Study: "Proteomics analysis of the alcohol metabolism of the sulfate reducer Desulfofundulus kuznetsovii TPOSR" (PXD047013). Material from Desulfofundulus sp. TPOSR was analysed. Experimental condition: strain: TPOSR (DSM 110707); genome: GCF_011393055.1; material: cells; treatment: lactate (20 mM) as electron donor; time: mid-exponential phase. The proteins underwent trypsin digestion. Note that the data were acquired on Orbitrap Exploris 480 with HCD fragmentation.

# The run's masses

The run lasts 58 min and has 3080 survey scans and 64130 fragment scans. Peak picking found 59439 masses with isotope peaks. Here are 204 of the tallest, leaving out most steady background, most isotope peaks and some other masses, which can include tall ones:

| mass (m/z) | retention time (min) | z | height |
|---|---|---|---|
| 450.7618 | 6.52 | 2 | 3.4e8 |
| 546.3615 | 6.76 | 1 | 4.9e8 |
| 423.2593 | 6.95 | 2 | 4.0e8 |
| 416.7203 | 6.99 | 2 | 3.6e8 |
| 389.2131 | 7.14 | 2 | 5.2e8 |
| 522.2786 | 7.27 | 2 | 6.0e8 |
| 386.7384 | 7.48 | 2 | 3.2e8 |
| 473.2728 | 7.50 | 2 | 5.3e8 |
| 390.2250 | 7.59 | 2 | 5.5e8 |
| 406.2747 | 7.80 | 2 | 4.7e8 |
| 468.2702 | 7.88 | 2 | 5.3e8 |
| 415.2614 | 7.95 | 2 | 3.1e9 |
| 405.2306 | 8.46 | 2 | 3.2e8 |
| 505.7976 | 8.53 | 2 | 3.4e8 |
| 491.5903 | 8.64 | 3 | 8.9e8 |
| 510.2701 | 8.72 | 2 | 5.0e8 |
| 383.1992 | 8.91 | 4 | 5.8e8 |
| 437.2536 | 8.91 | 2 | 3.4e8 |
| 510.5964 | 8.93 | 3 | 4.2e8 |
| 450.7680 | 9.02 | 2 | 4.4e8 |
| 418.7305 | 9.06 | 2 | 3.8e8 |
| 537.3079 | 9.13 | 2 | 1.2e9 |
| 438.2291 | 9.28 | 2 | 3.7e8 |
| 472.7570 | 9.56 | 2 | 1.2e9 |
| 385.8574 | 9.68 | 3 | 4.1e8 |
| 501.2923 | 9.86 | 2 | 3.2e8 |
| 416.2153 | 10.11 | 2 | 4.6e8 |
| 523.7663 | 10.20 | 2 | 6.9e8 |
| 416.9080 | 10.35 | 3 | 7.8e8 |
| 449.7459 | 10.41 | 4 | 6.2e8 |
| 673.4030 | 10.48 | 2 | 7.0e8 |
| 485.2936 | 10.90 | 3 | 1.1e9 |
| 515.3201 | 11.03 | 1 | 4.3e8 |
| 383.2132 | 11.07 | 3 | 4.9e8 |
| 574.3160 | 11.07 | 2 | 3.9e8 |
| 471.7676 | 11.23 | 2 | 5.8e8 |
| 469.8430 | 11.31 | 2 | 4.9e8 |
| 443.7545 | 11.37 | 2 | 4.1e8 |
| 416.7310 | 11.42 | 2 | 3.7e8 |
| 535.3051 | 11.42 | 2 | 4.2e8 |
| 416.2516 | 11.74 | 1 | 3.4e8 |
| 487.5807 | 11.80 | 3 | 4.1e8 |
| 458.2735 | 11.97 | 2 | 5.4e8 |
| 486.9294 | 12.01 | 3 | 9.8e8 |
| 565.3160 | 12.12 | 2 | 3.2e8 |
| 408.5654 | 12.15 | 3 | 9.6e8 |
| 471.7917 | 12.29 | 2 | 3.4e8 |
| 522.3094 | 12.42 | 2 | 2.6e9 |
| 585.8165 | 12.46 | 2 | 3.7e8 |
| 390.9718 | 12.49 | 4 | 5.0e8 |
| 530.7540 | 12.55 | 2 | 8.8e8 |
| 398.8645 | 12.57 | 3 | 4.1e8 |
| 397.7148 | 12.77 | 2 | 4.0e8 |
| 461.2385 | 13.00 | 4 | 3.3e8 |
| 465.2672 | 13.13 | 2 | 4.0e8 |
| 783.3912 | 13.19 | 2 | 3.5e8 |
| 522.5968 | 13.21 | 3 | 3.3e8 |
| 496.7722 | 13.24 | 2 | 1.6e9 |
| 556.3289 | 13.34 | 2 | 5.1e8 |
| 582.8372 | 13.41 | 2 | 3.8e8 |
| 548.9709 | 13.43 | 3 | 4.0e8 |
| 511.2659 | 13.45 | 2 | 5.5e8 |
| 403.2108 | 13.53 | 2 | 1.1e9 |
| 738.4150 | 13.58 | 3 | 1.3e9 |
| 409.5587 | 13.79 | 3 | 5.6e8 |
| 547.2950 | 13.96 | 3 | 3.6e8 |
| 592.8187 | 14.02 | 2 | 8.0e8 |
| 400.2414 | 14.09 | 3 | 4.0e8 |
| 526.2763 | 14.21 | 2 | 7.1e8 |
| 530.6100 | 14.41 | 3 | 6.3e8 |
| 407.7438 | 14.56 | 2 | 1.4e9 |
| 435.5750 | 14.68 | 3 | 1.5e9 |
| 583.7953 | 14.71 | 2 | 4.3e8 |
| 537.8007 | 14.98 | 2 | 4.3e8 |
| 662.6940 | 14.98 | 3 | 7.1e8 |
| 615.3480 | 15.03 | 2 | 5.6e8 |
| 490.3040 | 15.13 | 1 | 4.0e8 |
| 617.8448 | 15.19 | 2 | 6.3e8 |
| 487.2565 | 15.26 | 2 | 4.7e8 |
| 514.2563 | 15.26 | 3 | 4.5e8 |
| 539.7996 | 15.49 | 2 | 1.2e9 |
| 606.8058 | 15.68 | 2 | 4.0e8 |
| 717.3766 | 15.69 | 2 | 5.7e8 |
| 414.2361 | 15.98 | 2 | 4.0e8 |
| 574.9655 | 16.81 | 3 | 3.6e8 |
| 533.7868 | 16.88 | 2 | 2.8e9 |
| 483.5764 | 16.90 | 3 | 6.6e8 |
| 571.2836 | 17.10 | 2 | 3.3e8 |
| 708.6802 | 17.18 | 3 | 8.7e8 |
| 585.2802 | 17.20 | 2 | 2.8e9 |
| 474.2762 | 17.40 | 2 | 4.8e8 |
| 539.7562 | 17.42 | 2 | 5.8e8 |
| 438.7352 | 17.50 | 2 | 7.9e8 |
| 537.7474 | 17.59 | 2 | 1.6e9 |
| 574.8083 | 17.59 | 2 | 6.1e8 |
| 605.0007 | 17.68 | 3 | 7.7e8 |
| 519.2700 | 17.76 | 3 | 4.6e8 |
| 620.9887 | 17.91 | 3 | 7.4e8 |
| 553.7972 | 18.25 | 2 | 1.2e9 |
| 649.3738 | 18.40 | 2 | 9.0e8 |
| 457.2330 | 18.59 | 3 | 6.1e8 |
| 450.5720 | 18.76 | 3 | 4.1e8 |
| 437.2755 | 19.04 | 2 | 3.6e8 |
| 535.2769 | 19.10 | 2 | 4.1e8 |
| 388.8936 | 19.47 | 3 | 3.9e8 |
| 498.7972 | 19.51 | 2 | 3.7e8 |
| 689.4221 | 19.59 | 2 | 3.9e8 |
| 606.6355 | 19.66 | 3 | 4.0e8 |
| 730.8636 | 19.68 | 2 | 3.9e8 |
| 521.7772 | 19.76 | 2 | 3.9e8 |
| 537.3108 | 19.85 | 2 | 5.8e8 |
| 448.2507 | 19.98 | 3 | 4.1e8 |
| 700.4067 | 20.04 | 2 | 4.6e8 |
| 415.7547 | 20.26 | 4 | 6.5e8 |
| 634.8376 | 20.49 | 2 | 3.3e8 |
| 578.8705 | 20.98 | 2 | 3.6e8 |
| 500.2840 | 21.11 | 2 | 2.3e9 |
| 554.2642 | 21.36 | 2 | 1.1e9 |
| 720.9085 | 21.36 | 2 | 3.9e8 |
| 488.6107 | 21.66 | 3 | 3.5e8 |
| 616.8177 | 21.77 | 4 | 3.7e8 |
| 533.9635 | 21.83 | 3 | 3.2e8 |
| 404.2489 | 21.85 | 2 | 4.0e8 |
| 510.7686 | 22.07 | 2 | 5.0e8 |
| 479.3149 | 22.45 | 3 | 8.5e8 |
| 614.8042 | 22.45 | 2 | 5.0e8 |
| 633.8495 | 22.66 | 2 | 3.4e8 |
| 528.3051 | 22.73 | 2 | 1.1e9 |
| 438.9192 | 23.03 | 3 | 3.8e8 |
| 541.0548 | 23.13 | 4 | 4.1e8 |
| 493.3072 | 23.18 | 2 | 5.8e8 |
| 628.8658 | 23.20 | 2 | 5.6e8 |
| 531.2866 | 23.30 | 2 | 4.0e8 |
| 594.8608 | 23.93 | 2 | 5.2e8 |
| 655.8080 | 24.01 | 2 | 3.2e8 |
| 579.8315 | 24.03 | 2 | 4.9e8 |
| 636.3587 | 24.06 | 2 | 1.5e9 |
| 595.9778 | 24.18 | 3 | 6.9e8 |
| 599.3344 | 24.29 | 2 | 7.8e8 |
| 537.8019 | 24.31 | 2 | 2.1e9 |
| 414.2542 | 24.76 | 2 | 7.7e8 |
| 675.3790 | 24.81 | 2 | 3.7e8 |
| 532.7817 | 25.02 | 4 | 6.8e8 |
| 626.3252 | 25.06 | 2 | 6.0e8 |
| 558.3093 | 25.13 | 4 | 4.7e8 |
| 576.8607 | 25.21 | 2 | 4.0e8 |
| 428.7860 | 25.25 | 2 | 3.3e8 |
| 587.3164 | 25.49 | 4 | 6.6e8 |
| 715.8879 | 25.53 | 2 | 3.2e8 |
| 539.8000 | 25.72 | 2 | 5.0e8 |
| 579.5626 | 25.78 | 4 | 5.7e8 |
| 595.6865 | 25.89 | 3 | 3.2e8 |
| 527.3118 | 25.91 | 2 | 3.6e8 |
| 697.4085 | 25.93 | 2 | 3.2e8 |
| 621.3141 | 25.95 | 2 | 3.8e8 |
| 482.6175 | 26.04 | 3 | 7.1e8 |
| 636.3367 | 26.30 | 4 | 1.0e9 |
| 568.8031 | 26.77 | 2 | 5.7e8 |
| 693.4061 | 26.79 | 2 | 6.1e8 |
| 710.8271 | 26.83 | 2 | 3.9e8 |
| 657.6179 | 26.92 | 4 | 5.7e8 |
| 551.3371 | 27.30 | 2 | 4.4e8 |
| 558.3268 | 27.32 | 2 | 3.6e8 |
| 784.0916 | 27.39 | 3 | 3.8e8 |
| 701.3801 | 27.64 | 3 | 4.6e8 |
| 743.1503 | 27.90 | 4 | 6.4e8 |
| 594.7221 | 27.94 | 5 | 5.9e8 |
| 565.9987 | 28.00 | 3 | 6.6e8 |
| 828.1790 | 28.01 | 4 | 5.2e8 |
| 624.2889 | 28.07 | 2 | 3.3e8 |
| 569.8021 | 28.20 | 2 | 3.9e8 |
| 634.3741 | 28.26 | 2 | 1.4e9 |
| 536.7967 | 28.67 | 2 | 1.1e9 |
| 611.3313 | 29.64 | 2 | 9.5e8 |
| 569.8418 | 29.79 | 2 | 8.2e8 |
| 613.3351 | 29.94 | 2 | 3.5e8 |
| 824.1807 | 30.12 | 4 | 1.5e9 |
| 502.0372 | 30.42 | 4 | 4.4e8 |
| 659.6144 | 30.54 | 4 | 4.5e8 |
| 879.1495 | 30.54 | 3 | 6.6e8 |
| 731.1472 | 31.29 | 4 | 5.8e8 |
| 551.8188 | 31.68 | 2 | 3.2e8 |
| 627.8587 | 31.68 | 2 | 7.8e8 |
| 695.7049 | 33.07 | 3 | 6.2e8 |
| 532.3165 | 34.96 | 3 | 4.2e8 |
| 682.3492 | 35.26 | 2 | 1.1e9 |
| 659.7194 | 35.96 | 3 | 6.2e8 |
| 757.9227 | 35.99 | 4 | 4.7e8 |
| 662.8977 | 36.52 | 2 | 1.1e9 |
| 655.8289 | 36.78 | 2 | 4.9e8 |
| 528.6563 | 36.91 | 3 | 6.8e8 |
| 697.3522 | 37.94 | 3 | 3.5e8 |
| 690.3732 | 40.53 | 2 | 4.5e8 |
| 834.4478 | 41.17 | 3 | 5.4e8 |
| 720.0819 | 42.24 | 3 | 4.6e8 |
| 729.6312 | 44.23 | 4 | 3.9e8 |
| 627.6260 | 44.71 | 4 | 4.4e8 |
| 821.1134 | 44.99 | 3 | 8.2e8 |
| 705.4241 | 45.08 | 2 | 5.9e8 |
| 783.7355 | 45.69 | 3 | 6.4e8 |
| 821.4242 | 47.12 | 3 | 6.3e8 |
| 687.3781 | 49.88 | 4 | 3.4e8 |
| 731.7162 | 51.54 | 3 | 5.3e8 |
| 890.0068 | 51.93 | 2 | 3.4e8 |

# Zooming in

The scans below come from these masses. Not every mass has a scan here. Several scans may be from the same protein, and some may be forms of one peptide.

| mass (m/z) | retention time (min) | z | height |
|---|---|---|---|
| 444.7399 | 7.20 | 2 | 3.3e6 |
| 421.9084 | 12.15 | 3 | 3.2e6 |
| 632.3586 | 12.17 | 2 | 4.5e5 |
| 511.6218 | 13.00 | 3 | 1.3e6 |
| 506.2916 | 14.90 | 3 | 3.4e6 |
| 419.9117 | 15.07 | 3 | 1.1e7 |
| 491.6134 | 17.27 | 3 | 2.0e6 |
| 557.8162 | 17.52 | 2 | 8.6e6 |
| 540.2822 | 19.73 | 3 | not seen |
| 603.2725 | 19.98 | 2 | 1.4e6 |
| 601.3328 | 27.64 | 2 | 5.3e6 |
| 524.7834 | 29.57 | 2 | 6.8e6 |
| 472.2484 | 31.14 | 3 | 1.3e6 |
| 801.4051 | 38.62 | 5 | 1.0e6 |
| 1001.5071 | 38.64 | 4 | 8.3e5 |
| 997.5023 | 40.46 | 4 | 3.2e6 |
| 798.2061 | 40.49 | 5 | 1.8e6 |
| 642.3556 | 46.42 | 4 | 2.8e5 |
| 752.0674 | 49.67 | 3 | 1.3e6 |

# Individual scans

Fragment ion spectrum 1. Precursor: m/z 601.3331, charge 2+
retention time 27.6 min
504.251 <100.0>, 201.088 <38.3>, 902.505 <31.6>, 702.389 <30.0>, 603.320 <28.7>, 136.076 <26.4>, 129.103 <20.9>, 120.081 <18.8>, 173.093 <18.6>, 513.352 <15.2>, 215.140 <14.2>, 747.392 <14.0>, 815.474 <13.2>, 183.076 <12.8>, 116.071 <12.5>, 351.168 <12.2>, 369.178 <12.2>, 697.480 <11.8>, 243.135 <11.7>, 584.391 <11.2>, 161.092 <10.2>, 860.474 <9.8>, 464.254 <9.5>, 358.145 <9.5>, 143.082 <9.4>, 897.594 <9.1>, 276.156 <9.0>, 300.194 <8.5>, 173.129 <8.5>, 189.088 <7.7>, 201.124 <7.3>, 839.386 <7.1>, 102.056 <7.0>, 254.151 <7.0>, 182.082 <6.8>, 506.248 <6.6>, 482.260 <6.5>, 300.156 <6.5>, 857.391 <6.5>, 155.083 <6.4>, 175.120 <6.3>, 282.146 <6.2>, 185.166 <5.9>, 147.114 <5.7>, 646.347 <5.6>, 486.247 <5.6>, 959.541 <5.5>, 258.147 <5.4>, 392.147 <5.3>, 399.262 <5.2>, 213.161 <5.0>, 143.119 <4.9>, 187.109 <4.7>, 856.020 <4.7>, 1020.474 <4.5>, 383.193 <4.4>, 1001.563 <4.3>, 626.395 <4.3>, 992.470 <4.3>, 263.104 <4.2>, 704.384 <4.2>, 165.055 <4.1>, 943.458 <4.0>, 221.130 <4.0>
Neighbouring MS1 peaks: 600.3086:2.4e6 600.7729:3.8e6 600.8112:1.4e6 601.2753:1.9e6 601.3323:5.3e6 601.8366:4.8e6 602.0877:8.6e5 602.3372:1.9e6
Matched peaks:
y1 +K: 147.114
y2 +E: 276.156
y4 +PM: 504.251
y5 +V: 603.320
y6 +V: 702.389
y7 +L: 815.474
y8 +S: 902.505
b2 +EA: 201.088
b3 +V: 300.156
y1-H2O: 129.103
y2-H2O: 258.147
b2-H2O: 183.076
b3-H2O: 282.146
b4-H2O: 369.178
b5-H2O: 482.260
a1: 102.056
a2: 173.093
int SL-CO: 173.129
int LV-CO: 185.166
int VS: 187.109
int SL: 201.124
int LV: 213.161
int VSL: 300.194
int PME: 358.145
int VSLV: 399.262
Top candidate: EAVSLVVPMEK
Conf.: secure
From: Mandelate racemase/muconate lactonizing enzyme family protein (GFC01_00335, A0A6N7ILC9, Desulfofundulus thermobenzoicus)

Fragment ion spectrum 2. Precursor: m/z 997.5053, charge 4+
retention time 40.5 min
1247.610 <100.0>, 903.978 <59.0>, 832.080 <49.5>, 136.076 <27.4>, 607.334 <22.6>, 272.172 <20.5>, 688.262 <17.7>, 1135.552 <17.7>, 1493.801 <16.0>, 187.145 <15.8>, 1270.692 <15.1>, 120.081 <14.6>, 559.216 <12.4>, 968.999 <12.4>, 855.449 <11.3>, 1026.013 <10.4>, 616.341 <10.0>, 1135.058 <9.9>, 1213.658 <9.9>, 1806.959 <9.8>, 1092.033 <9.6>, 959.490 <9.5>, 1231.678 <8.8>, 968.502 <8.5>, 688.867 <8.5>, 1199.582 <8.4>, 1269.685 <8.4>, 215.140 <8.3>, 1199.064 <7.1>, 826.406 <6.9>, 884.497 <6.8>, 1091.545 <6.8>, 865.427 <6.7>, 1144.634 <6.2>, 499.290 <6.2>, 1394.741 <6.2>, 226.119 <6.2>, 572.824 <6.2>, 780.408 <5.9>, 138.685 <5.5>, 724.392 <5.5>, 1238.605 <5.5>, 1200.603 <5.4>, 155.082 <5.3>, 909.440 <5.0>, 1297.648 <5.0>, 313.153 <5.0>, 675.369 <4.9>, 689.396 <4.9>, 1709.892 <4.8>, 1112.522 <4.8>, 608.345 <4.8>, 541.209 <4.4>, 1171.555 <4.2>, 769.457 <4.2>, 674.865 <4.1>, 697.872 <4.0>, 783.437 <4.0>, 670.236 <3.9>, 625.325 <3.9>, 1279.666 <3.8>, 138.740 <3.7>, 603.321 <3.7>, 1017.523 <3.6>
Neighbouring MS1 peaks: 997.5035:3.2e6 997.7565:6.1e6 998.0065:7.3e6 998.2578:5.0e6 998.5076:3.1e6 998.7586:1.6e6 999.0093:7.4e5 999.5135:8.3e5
Matched peaks:
y2 +PR: 272.172
y6: 780.408
y7 +E: 909.440
y9 +YK: 1200.603
y14: 1709.892
y14^2: 855.449
y15 +P: 1806.959
y15^2: 903.978
y16^2 +E: 968.502
y17^2 +D: 1026.013
y18^2 +M: 1091.545
y19^2 +S: 1135.058
y21^2 +GA: 1199.064
y22^2 +P: 1247.610
y22^3: 832.080
b2 +TI: 215.140
b7: 769.457
b8 +D: 884.497
b9^2 +L: 499.290
b10 +F: 1144.634
b10^2: 572.824
b11 +S: 1231.678
b11^2: 616.341
b12 +Y: 1394.741
b12^2: 697.872
b13 +V: 1493.801
b18^2: 968.999
y5-H2O: 625.325
y16-H2O^2: 959.490
y22-H2O^2: 1238.605
b11-H2O: 1213.658
b11-H2O^2: 607.334
b12-H2O^2: 688.867
b19-H2O^2: 1017.523
a2: 187.145
int PG: 155.082
int PGA: 226.119
int PGAS: 313.153
imm(F): 120.081
imm(Y): 136.076
y19^2 iso1: 1135.552
Top candidate: TIGQKLQDLFSYVPGASMDEPPPLTTYKEHELEPR
Conf.: secure
From: Formate dehydrogenase subunit beta (SAMN02745219_00997, A0A1M6DTW8, Desulfofundulus thermosubterraneus)

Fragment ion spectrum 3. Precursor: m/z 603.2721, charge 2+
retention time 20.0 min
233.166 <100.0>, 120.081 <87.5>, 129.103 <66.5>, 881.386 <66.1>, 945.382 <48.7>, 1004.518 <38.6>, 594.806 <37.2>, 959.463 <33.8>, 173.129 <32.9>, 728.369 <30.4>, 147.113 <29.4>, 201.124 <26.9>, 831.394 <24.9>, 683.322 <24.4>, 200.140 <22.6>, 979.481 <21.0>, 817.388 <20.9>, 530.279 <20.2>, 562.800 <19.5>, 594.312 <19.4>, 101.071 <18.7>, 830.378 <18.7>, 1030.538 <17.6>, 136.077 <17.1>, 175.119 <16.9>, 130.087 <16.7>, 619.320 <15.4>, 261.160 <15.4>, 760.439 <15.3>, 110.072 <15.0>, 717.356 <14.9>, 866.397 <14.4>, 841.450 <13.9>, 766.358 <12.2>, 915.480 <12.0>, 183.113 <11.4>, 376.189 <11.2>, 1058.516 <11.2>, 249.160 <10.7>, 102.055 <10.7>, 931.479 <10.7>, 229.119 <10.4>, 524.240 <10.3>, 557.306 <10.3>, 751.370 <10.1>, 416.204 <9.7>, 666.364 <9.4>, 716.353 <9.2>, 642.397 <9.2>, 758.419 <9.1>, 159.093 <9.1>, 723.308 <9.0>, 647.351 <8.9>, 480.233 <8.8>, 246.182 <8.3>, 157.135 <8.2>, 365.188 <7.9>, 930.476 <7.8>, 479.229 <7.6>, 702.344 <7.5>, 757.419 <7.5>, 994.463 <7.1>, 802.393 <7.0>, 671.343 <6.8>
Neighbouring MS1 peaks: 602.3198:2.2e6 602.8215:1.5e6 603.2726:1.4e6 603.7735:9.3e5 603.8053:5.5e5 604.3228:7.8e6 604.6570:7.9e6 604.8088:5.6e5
Matched peaks:
y1 +K: 147.113
y3 +AM(+15.99): 365.188
y4 +N: 479.229
y6 +GF: 683.322
y8 +DM(+15.99): 945.382
b2 +FI: 261.160
b3 +D: 376.189
y1-H2O: 129.103
y1-NH3: 130.087
y6-CH4SO: 619.320
y7-CH4SO: 766.358
y8-CH4SO: 881.386
a2: 233.166
imm(F): 120.081
Top candidate: FIDM(+15.99)GFNAM(+15.99)K
Conf.: secure
From: Mandelate racemase/muconate lactonizing enzyme family protein (GFC01_00335, A0A6N7ILC9, Desulfofundulus thermobenzoicus)

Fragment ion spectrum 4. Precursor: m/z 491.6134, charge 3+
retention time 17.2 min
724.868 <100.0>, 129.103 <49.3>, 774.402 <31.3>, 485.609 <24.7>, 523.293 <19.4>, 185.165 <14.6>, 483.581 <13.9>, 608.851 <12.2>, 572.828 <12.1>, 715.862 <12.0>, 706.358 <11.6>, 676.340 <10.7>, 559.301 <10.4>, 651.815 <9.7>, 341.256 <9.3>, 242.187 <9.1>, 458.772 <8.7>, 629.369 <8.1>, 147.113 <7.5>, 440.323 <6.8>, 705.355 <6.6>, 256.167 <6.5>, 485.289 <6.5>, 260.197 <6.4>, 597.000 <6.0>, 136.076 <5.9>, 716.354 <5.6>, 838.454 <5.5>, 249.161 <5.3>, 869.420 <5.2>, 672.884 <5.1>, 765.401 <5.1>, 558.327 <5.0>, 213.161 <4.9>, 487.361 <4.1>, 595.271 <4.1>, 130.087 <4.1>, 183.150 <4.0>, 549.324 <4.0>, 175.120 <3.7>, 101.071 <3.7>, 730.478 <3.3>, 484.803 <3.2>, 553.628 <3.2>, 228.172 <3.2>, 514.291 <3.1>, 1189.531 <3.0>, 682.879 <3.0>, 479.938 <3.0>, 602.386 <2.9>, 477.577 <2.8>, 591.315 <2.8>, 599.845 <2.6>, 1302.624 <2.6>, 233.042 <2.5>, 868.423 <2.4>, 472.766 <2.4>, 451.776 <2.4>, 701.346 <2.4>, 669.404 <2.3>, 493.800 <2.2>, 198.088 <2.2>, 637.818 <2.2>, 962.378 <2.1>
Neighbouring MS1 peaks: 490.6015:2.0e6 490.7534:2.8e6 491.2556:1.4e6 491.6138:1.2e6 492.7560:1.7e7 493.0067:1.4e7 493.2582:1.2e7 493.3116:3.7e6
Matched peaks:
y1 +R: 175.120
y7^2: 458.772
y8^2 +E: 523.293
y9^2 +V: 572.828
y10^2 +L: 629.369
y11^2 +S: 672.884
y8-H2O^2: 514.291
b2-H2O: 198.088
a1: 101.071
p-H2O^3: 485.609
Top candidate: QSLVESLQKERR
Conf.: secure
From: Formate dehydrogenase subunit beta (SAMN02745219_00997, A0A1M6DTW8, Desulfofundulus thermosubterraneus)

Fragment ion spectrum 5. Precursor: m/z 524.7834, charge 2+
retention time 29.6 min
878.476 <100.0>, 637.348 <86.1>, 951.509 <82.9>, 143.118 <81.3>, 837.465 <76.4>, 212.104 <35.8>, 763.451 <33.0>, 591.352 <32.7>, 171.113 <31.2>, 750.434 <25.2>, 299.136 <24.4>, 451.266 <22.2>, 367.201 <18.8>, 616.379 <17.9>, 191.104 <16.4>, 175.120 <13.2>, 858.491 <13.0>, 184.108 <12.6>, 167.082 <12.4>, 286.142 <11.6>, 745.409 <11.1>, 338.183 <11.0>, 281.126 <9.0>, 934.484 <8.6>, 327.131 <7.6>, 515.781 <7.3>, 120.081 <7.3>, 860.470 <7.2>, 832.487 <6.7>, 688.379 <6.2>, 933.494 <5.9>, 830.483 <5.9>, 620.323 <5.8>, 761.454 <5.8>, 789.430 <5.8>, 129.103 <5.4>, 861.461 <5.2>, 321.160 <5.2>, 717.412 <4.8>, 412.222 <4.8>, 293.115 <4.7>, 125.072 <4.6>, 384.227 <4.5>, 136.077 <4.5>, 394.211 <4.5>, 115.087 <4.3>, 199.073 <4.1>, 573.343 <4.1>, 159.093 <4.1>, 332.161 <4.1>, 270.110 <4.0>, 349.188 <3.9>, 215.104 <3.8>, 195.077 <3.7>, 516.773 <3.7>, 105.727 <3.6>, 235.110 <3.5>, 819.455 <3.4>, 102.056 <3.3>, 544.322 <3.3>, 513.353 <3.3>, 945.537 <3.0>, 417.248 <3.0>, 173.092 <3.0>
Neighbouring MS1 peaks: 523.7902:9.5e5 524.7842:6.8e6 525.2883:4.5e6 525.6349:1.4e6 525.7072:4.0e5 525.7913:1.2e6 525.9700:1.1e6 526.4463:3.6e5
Matched peaks:
y1 +R: 175.120
y2 +Y: 338.183
y3 +L: 451.266
y4 +W: 637.348
y5 +I: 750.434
y6 +S: 837.465
y7 +N: 951.509
b2 +PN: 212.104
b3 +S: 299.136
b4 +I: 412.222
y2-NH3: 321.160
y4-NH3: 620.323
y6-H2O: 819.455
y7-H2O: 933.494
y7-NH3: 934.484
b2-NH3: 195.077
b3-H2O: 281.126
b4-H2O: 394.211
a2: 184.108
a4: 384.227
p-H2O^2: 515.781
imm(Y): 136.077
imm(W): 159.093
Top candidate: PNSIWLYR
Conf.: secure
From: DUF155 domain-containing protein (SAMN02745219_02335, A0A1M6IIE6, Desulfofundulus thermosubterraneus)

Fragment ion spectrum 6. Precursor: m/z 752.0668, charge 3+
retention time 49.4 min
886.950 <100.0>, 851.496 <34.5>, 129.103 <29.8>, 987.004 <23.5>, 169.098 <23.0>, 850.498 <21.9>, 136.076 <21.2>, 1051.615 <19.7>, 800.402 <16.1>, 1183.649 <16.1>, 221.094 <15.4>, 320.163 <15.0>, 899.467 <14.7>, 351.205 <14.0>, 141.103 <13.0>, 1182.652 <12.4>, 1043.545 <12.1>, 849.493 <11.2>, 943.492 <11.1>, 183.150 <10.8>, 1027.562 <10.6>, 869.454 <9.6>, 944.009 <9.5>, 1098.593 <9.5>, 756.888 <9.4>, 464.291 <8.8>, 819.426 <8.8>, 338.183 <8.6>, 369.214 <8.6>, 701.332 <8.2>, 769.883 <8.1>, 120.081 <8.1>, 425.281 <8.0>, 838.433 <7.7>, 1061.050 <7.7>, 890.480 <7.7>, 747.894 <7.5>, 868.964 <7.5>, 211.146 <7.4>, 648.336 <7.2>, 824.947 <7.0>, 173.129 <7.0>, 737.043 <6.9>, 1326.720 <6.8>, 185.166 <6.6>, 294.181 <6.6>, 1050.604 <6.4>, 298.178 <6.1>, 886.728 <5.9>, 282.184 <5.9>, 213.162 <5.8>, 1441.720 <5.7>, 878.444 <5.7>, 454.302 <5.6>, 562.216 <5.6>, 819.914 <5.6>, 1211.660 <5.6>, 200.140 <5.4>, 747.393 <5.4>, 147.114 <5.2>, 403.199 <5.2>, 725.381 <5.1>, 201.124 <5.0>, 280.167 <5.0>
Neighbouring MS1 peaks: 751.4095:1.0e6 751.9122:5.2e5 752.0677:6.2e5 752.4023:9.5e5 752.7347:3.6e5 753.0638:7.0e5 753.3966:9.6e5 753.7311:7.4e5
Matched peaks:
y2 +YR: 338.183
y5 +FSE: 701.332
y6 +V: 800.402
y7 +V: 899.467
y8 +K: 1027.562
y9 +A: 1098.593
y10 +L: 1211.660
y11 +D: 1326.720
y12 +D: 1441.720
y13^2 +A: 756.888
y14^2 +Y: 838.433
y15^2 +P: 886.950
y16^2 +L: 943.492
y17^2 +S: 987.004
y18^2 +I: 1043.545
b2 +AP: 169.098
b3 +I: 282.184
b4 +S: 369.214
y13-H2O^2: 747.894
y15-NH3^2: 878.444
b4-H2O: 351.205
b5-H2O: 464.291
a2: 141.103
int IS-CO: 173.129
int PI-CO: 183.150
int AK: 200.140
int IS: 201.124
int PI: 211.146
int PIS-H2O: 280.167
int PIS: 298.178
int PYADD: 562.216
imm(F): 120.081
imm(Y): 136.076
Top candidate: APISLPYADDLAKVVFSEYR
Conf.: secure
From: Mandelate racemase/muconate lactonizing enzyme family protein (GFC01_00335, A0A6N7ILC9, Desulfofundulus thermobenzoicus)

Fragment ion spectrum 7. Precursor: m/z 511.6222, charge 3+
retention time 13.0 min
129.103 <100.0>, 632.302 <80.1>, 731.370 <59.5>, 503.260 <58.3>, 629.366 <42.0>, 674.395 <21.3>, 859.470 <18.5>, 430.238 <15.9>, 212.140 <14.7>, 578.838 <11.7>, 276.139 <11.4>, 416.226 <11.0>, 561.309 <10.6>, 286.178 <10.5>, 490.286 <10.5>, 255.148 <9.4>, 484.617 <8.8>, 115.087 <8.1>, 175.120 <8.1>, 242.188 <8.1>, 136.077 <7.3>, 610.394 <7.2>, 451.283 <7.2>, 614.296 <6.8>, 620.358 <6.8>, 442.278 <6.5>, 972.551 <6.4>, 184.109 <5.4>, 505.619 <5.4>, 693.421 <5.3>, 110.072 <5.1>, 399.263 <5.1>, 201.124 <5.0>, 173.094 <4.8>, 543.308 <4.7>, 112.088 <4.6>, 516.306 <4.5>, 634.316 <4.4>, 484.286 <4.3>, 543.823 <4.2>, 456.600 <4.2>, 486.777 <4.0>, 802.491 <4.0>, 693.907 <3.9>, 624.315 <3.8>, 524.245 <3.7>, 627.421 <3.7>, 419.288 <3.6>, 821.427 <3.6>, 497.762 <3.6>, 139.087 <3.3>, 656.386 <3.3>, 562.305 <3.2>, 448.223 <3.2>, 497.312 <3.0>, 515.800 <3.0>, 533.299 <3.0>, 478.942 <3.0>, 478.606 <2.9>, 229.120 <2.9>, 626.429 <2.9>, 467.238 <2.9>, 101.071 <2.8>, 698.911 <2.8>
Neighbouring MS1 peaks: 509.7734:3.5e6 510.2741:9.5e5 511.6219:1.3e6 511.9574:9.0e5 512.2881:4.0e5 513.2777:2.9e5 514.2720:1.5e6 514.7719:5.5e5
Matched peaks:
y1 +R: 175.120
y4 +GSP: 416.226
y5 +S: 503.260
y6 +E: 632.302
y7 +V: 731.370
y8 +K: 859.470
y8^2: 430.238
y9 +L: 972.551
y9^2: 486.777
y11^2 +AL: 578.838
y12^2 +T: 629.366
y13^2 +K: 693.421
b2 +M(+15.99)K: 276.139
b4 +TA: 448.223
b5 +L: 561.309
b6 +L: 674.395
b7 +K: 802.491
b8^2 +V: 451.283
b9^2 +E: 515.800
y2-NH3: 255.148
y6-H2O: 614.296
y12-H2O^2: 620.358
b2-CH4SO: 212.140
b5-CH4SO: 497.312
b6-CH4SO: 610.394
b6-H2O: 656.386
b8-H2O^2: 442.278
p-H2O^3: 505.619
int TA: 173.094
int VE-CO: 201.124
int VE: 229.120
int LK: 242.188
int TAL: 286.178
int TALL: 399.263
imm(R-NH3): 112.088
Top candidate: M(+15.99)KTALLKVESGSPR
Conf.: secure
From: Formate dehydrogenase subunit beta (SAMN02745219_00997, A0A1M6DTW8, Desulfofundulus thermosubterraneus)

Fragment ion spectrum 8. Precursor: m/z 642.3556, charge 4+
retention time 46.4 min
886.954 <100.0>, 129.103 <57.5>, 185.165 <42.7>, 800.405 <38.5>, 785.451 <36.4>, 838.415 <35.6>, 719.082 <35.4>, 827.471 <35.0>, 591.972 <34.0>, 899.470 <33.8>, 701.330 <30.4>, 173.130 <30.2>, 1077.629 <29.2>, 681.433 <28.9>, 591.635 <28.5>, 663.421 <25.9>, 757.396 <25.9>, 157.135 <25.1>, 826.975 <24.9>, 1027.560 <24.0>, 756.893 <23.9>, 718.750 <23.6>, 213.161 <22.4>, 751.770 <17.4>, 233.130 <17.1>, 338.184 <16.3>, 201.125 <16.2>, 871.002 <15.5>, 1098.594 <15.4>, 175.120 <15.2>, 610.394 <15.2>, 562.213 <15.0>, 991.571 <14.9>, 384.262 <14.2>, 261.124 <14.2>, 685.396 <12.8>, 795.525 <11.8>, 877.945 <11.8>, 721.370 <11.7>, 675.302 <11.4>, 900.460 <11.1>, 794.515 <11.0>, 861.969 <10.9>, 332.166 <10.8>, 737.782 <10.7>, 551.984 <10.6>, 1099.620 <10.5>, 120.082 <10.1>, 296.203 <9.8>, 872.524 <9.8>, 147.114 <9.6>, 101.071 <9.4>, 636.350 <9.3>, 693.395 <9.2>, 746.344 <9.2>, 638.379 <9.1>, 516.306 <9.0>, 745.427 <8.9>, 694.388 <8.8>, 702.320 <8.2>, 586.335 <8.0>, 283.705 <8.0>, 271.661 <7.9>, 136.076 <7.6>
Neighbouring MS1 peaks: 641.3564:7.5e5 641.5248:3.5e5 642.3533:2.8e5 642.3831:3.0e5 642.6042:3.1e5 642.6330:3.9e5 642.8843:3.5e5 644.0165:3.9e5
Compared with scan 6, the neutral mass is about 312.21 Da heavier. The peaks in common include that scan's y5, y6, y7, y8, y9, y13^2, y14^2 and y15^2. Shifted by that mass: scan 6's b4 to 681.433 (b7 here).
Matched peaks:
y1 +R: 175.120
y2 +Y: 338.184
y5 +FSE: 701.330
y6 +V: 800.405
y7 +V: 899.470
y8 +K: 1027.560
y9 +A: 1098.594
y12^2 +DDL: 721.370
y13^2 +A: 756.893
y14^2 +Y: 838.415
y15^2 +P: 886.954
y15^3: 591.635
b4: 384.262
b7 +PIS: 681.433
b8 +L: 794.515
y15-H2O^2: 877.945
b3-NH3: 296.203
b7-H2O: 663.421
a2: 157.135
int IS-CO: 173.130
int IS: 201.125
int PY-CO: 233.130
int PY: 261.124
int PYADDL: 675.302
imm(F): 120.082
imm(Y): 136.076
y15^3 iso1: 591.972
y13^2 iso1: 757.396
Top candidate: AIKAPISLPYADDLAKVVFSEYR
Conf.: secure
From: Mandelate racemase/muconate lactonizing enzyme family protein (GFC01_00335, A0A6N7ILC9, Desulfofundulus thermobenzoicus)

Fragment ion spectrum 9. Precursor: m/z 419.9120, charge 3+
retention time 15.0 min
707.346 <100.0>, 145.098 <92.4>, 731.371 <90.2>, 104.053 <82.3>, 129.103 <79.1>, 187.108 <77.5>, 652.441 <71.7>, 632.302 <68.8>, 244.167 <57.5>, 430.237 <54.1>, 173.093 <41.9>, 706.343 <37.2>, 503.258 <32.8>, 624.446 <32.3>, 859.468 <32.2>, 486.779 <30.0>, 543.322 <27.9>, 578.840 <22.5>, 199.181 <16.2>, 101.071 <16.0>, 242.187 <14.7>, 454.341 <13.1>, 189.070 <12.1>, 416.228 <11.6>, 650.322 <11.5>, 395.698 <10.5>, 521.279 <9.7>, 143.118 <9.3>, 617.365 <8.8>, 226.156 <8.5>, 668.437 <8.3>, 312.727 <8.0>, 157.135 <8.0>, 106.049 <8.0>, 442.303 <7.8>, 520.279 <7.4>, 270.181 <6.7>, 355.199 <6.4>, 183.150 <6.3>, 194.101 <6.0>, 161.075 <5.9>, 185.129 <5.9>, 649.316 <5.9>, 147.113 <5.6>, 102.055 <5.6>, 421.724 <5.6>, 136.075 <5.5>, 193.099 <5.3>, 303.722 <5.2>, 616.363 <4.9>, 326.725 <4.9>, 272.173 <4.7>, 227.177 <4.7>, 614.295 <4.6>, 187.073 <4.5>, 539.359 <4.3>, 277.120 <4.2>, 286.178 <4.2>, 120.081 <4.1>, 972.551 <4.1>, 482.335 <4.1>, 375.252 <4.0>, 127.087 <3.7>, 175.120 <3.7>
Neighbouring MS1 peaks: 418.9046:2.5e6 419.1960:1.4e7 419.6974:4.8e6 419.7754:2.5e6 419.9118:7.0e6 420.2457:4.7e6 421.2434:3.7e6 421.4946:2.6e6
Compared with scan 7, this peptide measures about 275.13 Da lighter. The peaks in common include that scan's y5, y6, y7, y8, y8^2, y9, y9^2 and y11^2. Moved by the same mass: that scan's b4 to 173.093 (b2 here), b5 to 286.178 (b3 here).
Matched peaks:
y1 +R: 175.120
y2 +P: 272.173
y4 +GS: 416.228
y5 +S: 503.258
y6 +E: 632.302
y7 +V: 731.371
y8 +K: 859.468
y8^2: 430.237
y9 +L: 972.551
y9^2: 486.779
y10^2 +L: 543.322
y11^2 +A: 578.840
b2 +TA: 173.093
b3 +L: 286.178
y6-H2O: 614.295
y8-NH3^2: 421.724
a2: 145.098
int LLKV: 454.341
imm(E): 102.055
Top candidate: TALLKVESGSPR
Conf.: secure
From: Formate dehydrogenase subunit beta (SAMN02745219_00997, A0A1M6DTW8, Desulfofundulus thermosubterraneus)

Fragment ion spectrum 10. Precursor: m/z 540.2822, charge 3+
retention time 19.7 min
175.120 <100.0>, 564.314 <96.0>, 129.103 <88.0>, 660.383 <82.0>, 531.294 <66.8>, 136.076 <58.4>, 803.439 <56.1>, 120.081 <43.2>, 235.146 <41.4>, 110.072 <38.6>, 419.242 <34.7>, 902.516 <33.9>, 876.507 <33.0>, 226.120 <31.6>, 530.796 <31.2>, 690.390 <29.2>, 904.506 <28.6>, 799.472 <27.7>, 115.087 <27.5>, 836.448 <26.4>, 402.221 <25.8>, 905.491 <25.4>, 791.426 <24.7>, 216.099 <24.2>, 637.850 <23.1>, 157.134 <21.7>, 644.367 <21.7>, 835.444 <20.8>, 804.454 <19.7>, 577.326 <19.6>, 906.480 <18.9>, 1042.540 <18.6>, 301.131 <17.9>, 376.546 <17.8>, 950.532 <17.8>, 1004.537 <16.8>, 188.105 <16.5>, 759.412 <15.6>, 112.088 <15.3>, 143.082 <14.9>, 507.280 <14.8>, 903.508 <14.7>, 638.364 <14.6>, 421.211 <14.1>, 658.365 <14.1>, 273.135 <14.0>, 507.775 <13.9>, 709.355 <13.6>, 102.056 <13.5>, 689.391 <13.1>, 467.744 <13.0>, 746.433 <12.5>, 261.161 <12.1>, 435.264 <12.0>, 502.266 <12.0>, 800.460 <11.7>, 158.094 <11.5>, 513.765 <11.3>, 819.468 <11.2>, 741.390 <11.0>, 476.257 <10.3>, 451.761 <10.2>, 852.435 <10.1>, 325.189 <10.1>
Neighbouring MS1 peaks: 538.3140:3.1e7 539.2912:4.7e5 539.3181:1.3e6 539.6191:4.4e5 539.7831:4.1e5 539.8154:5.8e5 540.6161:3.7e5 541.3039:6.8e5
Matched peaks:
y1 +R: 175.120
y6: 689.391
y8 +GG: 803.439
y8^2: 402.221
y9 +V: 902.516
y9^2: 451.761
y11^2 +PQ: 564.314
y12^2 +F: 637.850
y14^3 +TE: 502.266
b2 +NT: 216.099
y1-NH3: 158.094
y10-NH3^2: 507.280
a2: 188.105
int PQV: 325.189
imm(E): 102.056
imm(R-NH3): 112.088
imm(F): 120.081
Top candidate: NTEFPQVGGSDKLAR
Conf.: probable
From: Probable membrane transporter protein (SAMN02745219_00280, A0A1M6B285, Desulfofundulus thermosubterraneus)

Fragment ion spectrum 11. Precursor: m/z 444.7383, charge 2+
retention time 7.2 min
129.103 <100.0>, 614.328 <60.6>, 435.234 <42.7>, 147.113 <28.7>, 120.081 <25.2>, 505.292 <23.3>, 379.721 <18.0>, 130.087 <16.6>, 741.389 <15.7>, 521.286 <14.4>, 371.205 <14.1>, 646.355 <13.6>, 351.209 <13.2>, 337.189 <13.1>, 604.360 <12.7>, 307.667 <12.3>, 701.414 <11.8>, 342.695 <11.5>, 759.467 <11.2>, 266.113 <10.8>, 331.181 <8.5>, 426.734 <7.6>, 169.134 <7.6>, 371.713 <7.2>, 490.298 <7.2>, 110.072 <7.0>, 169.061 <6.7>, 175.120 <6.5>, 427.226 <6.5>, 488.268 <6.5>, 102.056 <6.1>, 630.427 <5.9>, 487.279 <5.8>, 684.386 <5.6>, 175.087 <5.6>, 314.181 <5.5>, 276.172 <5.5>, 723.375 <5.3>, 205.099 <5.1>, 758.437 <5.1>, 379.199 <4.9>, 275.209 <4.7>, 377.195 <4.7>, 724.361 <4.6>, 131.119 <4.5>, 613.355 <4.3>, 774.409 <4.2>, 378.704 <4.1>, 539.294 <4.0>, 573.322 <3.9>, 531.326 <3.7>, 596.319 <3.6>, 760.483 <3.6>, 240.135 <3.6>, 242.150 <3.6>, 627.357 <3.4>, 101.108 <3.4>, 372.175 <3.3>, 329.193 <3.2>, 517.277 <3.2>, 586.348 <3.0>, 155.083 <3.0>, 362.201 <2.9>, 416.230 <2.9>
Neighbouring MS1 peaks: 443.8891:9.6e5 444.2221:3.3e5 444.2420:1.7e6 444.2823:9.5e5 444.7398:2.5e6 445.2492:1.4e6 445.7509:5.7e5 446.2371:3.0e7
Matched peaks:
y1 +K: 147.113
y2 +K: 275.209
y4 +TN: 490.298
y5 +H: 627.357
y5^2: 314.181
y6 +G: 684.386
y6^2: 342.695
y7 +G: 741.389
y7^2: 371.205
b2 +FG: 205.099
y1-H2O: 129.103
y1-NH3: 130.087
y7-H2O^2: 362.201
b7-H2O: 724.361
imm(K): 101.108
imm(H): 110.072
imm(F): 120.081
Top candidate: FGGHTNKK
Conf.: secure
From: Mandelate racemase/muconate lactonizing enzyme family protein (GFC01_00335, A0A6N7ILC9, Desulfofundulus thermobenzoicus)

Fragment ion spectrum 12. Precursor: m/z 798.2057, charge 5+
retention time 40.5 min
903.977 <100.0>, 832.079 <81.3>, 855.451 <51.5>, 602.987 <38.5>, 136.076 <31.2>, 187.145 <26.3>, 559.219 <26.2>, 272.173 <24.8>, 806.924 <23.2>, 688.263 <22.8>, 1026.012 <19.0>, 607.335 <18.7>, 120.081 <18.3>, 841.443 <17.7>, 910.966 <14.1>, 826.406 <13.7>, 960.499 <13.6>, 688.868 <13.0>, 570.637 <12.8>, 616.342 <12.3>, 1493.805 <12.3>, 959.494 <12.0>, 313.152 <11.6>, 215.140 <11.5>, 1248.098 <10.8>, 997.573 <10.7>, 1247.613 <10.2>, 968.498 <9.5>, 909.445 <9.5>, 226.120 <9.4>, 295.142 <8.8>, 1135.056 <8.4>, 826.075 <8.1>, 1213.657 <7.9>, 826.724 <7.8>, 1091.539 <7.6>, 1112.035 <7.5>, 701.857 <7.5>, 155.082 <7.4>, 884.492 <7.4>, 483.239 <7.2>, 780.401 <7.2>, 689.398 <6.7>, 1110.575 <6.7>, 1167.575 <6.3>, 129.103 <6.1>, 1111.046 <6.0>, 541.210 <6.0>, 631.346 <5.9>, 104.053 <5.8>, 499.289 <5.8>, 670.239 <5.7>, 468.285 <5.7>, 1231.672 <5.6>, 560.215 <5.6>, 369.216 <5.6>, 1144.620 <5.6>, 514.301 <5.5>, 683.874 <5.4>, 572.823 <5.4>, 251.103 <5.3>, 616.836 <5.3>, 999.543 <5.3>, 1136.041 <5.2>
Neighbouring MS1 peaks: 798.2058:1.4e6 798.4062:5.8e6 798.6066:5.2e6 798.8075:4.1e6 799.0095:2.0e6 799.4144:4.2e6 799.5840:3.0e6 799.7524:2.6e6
The same neutral mass as scan 2, at another charge and at about the same time. Recurring here: that scan's y14^2, y15^2, y16^2, y17^2, y18^2, y19^2, y22^2 and y22^3.
Matched peaks:
y2 +PR: 272.173
y4 +LE: 514.301
y6 +HE: 780.401
y7 +E: 909.445
y11^2: 701.857
y13^2 +PL: 806.924
y14^2 +P: 855.451
y14^3: 570.637
y15^2 +P: 903.977
y15^3: 602.987
y16^2 +E: 968.498
y17^2 +D: 1026.012
y18^2 +M: 1091.539
y19^2 +S: 1135.056
y22^2 +PGA: 1247.613
y22^3: 832.079
b2 +TI: 215.140
b8: 884.492
b9 +L: 997.573
b9^2: 499.289
b10^2 +F: 572.823
b11 +S: 1231.672
b11^2: 616.342
b13 +YV: 1493.805
y16-H2O^2: 959.494
b11-H2O: 1213.657
b11-H2O^2: 607.335
b12-H2O^2: 688.868
a2: 187.145
int PG: 155.082
int PGA: 226.120
int SY: 251.103
int PGAS: 313.152
int PGASMD: 559.219
imm(M): 104.053
imm(F): 120.081
imm(Y): 136.076
Top candidate: TIGQKLQDLFSYVPGASMDEPPPLTTYKEHELEPR
Conf.: secure
From: Formate dehydrogenase subunit beta (SAMN02745219_00997, A0A1M6DTW8, Desulfofundulus thermosubterraneus)

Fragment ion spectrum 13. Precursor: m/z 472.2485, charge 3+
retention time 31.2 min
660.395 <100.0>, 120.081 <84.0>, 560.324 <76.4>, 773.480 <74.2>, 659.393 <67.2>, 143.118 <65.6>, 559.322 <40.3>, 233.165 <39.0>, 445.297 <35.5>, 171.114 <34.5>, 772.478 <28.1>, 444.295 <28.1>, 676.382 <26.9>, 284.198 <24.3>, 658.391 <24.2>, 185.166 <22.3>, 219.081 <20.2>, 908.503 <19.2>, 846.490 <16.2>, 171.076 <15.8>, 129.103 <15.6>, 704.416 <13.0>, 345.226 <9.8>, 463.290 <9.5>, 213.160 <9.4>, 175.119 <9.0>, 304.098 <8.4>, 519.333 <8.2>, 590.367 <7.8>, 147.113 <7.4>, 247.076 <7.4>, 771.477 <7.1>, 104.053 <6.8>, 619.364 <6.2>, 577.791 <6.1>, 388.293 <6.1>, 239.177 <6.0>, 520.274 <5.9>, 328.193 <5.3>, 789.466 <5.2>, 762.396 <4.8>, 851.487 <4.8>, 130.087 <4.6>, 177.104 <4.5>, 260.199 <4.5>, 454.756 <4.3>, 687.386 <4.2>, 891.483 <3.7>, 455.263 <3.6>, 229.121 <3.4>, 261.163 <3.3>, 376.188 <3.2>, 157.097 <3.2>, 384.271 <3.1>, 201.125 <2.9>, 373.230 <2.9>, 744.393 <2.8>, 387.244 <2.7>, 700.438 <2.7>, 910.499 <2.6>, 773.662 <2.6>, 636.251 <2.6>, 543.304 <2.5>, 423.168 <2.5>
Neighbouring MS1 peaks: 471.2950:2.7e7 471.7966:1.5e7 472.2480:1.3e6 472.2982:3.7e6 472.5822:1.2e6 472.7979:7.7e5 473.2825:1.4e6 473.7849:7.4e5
Against scan 3, this peptide measures about 209.19 Da heavier. Recurring here: scan 3's b2, b3 and y1.
Matched peaks:
y1 +K: 147.113
y2 +I: 260.199
y3 +K: 388.293
y4 +M: 519.333
y5 +A: 590.367
y6 +N: 704.416
y7 +F: 851.487
y8 +G: 908.503
y8^2: 454.756
y9^2 +M: 520.274
y10^2 +D: 577.791
b2 +FI: 261.163
b3 +D: 376.188
y1-H2O: 129.103
y1-NH3: 130.087
y6-NH3: 687.386
y8-NH3: 891.483
a2: 233.165
int DMG: 304.098
int MKI: 373.230
imm(M): 104.053
imm(F): 120.081
Top candidate: FIDMGFNAMKIK
Conf.: secure
From: Mandelate racemase/muconate lactonizing enzyme family protein (GFC01_00335, A0A6N7ILC9, Desulfofundulus thermobenzoicus)

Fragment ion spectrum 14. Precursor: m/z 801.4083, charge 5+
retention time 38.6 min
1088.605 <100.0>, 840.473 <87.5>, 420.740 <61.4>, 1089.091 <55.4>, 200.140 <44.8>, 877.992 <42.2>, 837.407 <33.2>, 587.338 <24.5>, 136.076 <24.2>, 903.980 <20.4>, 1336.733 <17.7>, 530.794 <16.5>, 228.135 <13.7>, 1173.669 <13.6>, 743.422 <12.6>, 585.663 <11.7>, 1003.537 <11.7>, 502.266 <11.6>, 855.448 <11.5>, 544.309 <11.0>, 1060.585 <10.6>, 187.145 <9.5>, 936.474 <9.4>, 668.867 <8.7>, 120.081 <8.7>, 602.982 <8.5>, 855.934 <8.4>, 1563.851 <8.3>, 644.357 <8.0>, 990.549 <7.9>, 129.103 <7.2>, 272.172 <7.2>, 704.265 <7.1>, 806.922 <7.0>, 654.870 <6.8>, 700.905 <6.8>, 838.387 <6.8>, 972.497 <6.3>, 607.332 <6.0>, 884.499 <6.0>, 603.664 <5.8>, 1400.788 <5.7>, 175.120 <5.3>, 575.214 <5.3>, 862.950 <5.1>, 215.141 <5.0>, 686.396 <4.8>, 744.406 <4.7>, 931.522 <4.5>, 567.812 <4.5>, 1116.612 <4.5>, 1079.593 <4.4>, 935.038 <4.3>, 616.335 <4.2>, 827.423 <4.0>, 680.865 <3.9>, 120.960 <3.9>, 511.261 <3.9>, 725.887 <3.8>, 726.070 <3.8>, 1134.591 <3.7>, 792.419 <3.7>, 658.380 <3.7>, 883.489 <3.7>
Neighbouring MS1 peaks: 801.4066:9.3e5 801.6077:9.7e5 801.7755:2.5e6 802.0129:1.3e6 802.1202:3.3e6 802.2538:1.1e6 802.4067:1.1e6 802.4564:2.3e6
Against scan 12, the neutral mass is about 16.01 Da heavier. The peaks in common include that scan's b2, b8, b11^2, y2, y13^2, y14^2, y15^2 and y15^3. Moved by the same mass, divided by the ion's charge: that scan's y22^3 to 837.407.
Matched peaks:
y1 +R: 175.120
y2 +P: 272.172
y13^2: 806.922
y14^2 +P: 855.448
y15^2 +P: 903.980
y15^3: 602.982
y22^3: 837.407
b2 +TI: 215.141
b8: 884.499
b11^2 +LFS: 616.335
b11-H2O^2: 607.332
a2: 187.145
imm(F): 120.081
imm(Y): 136.076
Top candidate: TIGQKLQDLFSYVPGASM(+15.99)DEPPPLTTYKEHELEPR
Conf.: probable
From: Formate dehydrogenase subunit beta (SAMN02745219_00997, A0A1M6DTW8, Desulfofundulus thermosubterraneus)
Probably co-isolated: NIPVGTLVHNLELYPGGGGQLVR/3 at m/z 801.78, with b2 228.135, y7 686.396, y8 743.422, y9 840.473, y10 1003.537, b13 1400.788, b14 1563.851

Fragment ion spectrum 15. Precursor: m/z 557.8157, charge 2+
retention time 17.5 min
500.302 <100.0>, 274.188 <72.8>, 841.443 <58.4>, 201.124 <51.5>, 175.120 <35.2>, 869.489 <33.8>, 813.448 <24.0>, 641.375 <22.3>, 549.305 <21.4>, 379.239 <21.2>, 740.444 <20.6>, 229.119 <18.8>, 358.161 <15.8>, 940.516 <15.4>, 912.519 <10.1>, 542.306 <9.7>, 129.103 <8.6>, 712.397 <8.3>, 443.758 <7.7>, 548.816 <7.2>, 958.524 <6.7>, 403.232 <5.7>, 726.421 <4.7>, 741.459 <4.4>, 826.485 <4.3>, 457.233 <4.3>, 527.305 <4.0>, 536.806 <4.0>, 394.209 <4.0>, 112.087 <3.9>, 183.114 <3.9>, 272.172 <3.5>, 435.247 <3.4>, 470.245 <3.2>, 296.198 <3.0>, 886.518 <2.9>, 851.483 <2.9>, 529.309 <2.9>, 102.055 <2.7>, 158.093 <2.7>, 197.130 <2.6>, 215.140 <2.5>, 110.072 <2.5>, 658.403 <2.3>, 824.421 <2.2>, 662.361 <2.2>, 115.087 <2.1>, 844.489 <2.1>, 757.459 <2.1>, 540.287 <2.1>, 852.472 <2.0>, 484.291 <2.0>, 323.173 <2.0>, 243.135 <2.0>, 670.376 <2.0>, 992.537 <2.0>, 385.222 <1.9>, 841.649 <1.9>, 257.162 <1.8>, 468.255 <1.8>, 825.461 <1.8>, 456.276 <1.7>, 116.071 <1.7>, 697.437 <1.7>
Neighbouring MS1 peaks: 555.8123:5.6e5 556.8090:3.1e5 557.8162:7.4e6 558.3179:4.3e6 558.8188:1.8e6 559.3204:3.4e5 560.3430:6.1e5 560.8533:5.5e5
Matched peaks:
y1 +R: 175.120
y2 +V: 274.188
y3 +E: 403.232
y5 +VR: 658.403
y6 +V: 757.459
y6^2: 379.239
y7 +E: 886.518
y7^2: 443.758
y8^2 +I: 500.302
b2 +DI: 229.119
b3 +E: 358.161
b4 +V: 457.233
b6 +VR: 712.397
b7 +E: 841.443
b8 +V: 940.516
y1-NH3: 158.093
y2-NH3: 257.162
y3-H2O: 385.222
y4-NH3: 542.306
y5-NH3: 641.375
y6-NH3: 740.444
y7-NH3: 869.489
y7-NH3^2: 435.247
b7-NH3: 824.421
a2: 201.124
a7: 813.448
a8: 912.519
p-H2O^2: 548.816
p-NH3^2: 549.305
int IE-CO: 215.140
int IE: 243.135
int EVVR: 484.291
imm(E): 102.055
imm(R-NH3): 112.087
Top candidate: DIEVVREVR
Conf.: secure
From: Mandelate racemase/muconate lactonizing enzyme family protein (GFC01_00335, A0A6N7ILC9, Desulfofundulus thermobenzoicus)

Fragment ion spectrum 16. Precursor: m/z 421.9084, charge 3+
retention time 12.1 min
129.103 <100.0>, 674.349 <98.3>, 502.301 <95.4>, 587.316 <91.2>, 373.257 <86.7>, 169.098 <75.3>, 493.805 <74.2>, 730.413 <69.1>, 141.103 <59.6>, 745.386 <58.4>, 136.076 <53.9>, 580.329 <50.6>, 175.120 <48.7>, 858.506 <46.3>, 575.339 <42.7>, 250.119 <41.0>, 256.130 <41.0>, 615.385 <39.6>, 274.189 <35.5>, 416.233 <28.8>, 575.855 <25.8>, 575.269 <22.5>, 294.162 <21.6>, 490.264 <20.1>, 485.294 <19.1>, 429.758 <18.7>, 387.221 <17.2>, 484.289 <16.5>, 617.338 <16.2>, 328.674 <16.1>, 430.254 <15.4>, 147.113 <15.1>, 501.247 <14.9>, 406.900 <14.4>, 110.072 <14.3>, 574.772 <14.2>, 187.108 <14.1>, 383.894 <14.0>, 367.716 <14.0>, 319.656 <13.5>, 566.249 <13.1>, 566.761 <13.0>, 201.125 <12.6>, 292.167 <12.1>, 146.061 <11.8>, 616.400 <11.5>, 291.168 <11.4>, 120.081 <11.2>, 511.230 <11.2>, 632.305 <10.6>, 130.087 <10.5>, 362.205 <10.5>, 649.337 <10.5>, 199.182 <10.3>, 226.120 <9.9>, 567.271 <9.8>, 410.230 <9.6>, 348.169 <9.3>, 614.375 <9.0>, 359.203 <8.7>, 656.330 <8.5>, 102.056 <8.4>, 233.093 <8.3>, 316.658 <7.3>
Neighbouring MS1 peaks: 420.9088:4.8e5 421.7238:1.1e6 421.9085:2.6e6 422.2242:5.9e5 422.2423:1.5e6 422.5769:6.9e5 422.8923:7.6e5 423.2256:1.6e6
Matched peaks:
y1 +R: 175.120
y2 +V: 274.189
y3 +V: 373.257
y4 +E: 502.301
y5 +I: 615.385
y6 +D: 730.413
y7 +K: 858.506
y7^2: 429.758
y8^2 +K: 493.805
y9^2 +Y: 575.339
y9^3: 383.894
b5: 649.337
y4-H2O: 484.289
y8-NH3^2: 485.294
b5-NH3: 632.305
b5-NH3^2: 316.658
b6-NH3: 745.386
a2: 250.119
p-NH3^3: 416.233
int YK: 292.167
imm(E): 102.056
imm(Y): 136.076
Top candidate: NYKKDIEVVR
Conf.: secure
From: Mandelate racemase/muconate lactonizing enzyme family protein (GFC01_00335, A0A6N7ILC9, Desulfofundulus thermobenzoicus)

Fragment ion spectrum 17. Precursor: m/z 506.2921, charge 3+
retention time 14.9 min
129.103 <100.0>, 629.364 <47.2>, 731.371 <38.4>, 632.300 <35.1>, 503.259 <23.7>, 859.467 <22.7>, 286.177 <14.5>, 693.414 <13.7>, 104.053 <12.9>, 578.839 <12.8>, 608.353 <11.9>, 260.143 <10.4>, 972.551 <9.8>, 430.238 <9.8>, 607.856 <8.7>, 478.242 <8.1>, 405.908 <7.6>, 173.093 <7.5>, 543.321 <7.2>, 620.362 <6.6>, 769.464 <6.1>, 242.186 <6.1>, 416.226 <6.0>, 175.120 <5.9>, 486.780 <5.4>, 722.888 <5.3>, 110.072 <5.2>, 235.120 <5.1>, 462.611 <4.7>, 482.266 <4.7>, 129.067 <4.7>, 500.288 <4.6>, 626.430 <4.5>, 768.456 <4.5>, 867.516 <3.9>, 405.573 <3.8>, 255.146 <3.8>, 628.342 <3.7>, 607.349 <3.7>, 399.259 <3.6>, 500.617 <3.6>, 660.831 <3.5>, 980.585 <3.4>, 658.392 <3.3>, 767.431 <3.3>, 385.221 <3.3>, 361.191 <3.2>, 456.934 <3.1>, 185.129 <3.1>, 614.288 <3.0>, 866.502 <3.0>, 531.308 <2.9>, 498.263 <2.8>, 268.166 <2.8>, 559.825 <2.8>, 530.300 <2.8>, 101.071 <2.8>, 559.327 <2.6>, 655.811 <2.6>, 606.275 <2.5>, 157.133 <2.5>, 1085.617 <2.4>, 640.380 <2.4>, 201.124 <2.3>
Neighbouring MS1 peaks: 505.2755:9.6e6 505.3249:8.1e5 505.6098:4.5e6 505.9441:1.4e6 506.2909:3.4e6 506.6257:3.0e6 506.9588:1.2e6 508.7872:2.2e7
Compared with scan 7, this peptide measures about 15.99 Da lighter. The peaks in common include that scan's y7, y8, y8^2, y9, y9^2, y11^2, y12^2 and y13^2. Shifted by that mass: scan 7's b2 to 260.143, b6 to 658.392.
Matched peaks:
y1 +R: 175.120
y4 +GSP: 416.226
y5 +S: 503.259
y6 +E: 632.300
y7 +V: 731.371
y8 +K: 859.467
y8^2: 430.238
y9 +L: 972.551
y9^2: 486.780
y10^2 +L: 543.321
y11^2 +A: 578.839
y12^2 +T: 629.364
y13^2 +K: 693.414
y13^3: 462.611
b2 +MK: 260.143
b3 +T: 361.191
b6 +ALL: 658.392
y2-NH3: 255.146
y6-H2O: 614.288
y12-H2O^2: 620.362
b6-H2O: 640.380
b7-NH3: 769.464
p-H2O^3: 500.288
p-NH3^3: 500.617
int AL-CO: 157.133
int TA: 173.093
int AL: 185.129
int LK: 242.186
int TAL-H2O: 268.166
int TAL: 286.177
int TALL: 399.259
imm(M): 104.053
Top candidate: MKTALLKVESGSPR
Conf.: secure
From: Formate dehydrogenase subunit beta (SAMN02745219_00997, A0A1M6DTW8, Desulfofundulus thermosubterraneus)

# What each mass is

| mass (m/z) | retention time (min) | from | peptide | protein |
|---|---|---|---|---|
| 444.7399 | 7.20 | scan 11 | FGGHTNKK | Mandelate racemase/muconate lactonizing enzyme family protein (A0A6N7ILC9) |
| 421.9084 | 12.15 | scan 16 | NYKKDIEVVR | Mandelate racemase/muconate lactonizing enzyme family protein (A0A6N7ILC9) |
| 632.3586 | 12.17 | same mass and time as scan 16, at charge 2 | NYKKDIEVVR | Mandelate racemase/muconate lactonizing enzyme family protein (A0A6N7ILC9) |
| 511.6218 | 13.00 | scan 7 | M(+15.99)KTALLKVESGSPR | Formate dehydrogenase subunit beta (A0A1M6DTW8) |
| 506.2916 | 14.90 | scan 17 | MKTALLKVESGSPR | Formate dehydrogenase subunit beta (A0A1M6DTW8) |
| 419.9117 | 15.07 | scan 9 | TALLKVESGSPR | Formate dehydrogenase subunit beta (A0A1M6DTW8) |
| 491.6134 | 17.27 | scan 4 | QSLVESLQKERR | Formate dehydrogenase subunit beta (A0A1M6DTW8) |
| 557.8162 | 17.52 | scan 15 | DIEVVREVR | Mandelate racemase/muconate lactonizing enzyme family protein (A0A6N7ILC9) |
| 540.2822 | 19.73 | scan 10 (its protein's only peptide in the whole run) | NTEFPQVGGSDKLAR | Probable membrane transporter protein (A0A1M6B285) (rests on one peptide) |
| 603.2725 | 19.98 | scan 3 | FIDM(+15.99)GFNAM(+15.99)K | Mandelate racemase/muconate lactonizing enzyme family protein (A0A6N7ILC9) |
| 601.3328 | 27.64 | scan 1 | EAVSLVVPMEK | Mandelate racemase/muconate lactonizing enzyme family protein (A0A6N7ILC9) |
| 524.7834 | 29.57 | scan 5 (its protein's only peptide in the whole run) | PNSIWLYR | DUF155 domain-containing protein (A0A1M6IIE6) (rests on one peptide) |
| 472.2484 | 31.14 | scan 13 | FIDMGFNAMKIK | Mandelate racemase/muconate lactonizing enzyme family protein (A0A6N7ILC9) |
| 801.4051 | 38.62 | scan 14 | TIGQKLQDLFSYVPGASM(+15.99)DEPPPLTTYKEHELEPR | Formate dehydrogenase subunit beta (A0A1M6DTW8) |
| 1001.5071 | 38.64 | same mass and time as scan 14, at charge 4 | TIGQKLQDLFSYVPGASM(+15.99)DEPPPLTTYKEHELEPR | Formate dehydrogenase subunit beta (A0A1M6DTW8) |
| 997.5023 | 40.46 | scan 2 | TIGQKLQDLFSYVPGASMDEPPPLTTYKEHELEPR | Formate dehydrogenase subunit beta (A0A1M6DTW8) |
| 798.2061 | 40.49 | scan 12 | TIGQKLQDLFSYVPGASMDEPPPLTTYKEHELEPR | Formate dehydrogenase subunit beta (A0A1M6DTW8) |
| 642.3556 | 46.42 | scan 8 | AIKAPISLPYADDLAKVVFSEYR | Mandelate racemase/muconate lactonizing enzyme family protein (A0A6N7ILC9) |
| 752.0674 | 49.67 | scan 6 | APISLPYADDLAKVVFSEYR | Mandelate racemase/muconate lactonizing enzyme family protein (A0A6N7ILC9) |

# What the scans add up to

- Scans 1, 3, 6, 8, 11, 13, 15 and 16: 8 peptides of Mandelate racemase/muconate lactonizing enzyme family protein (GFC01_00335, A0A6N7ILC9, Desulfofundulus thermobenzoicus). These scans cover residues 7-40, 134-141, 164-175 and 182-194 of its 388 residues.
- Scans 2, 4, 7, 9, 12, 14 and 17: 4 peptides of Formate dehydrogenase subunit beta (SAMN02745219_00997, A0A1M6DTW8, Desulfofundulus thermosubterraneus). These scans cover residues 1-14, 218-229 and 341-375 of its 375 residues.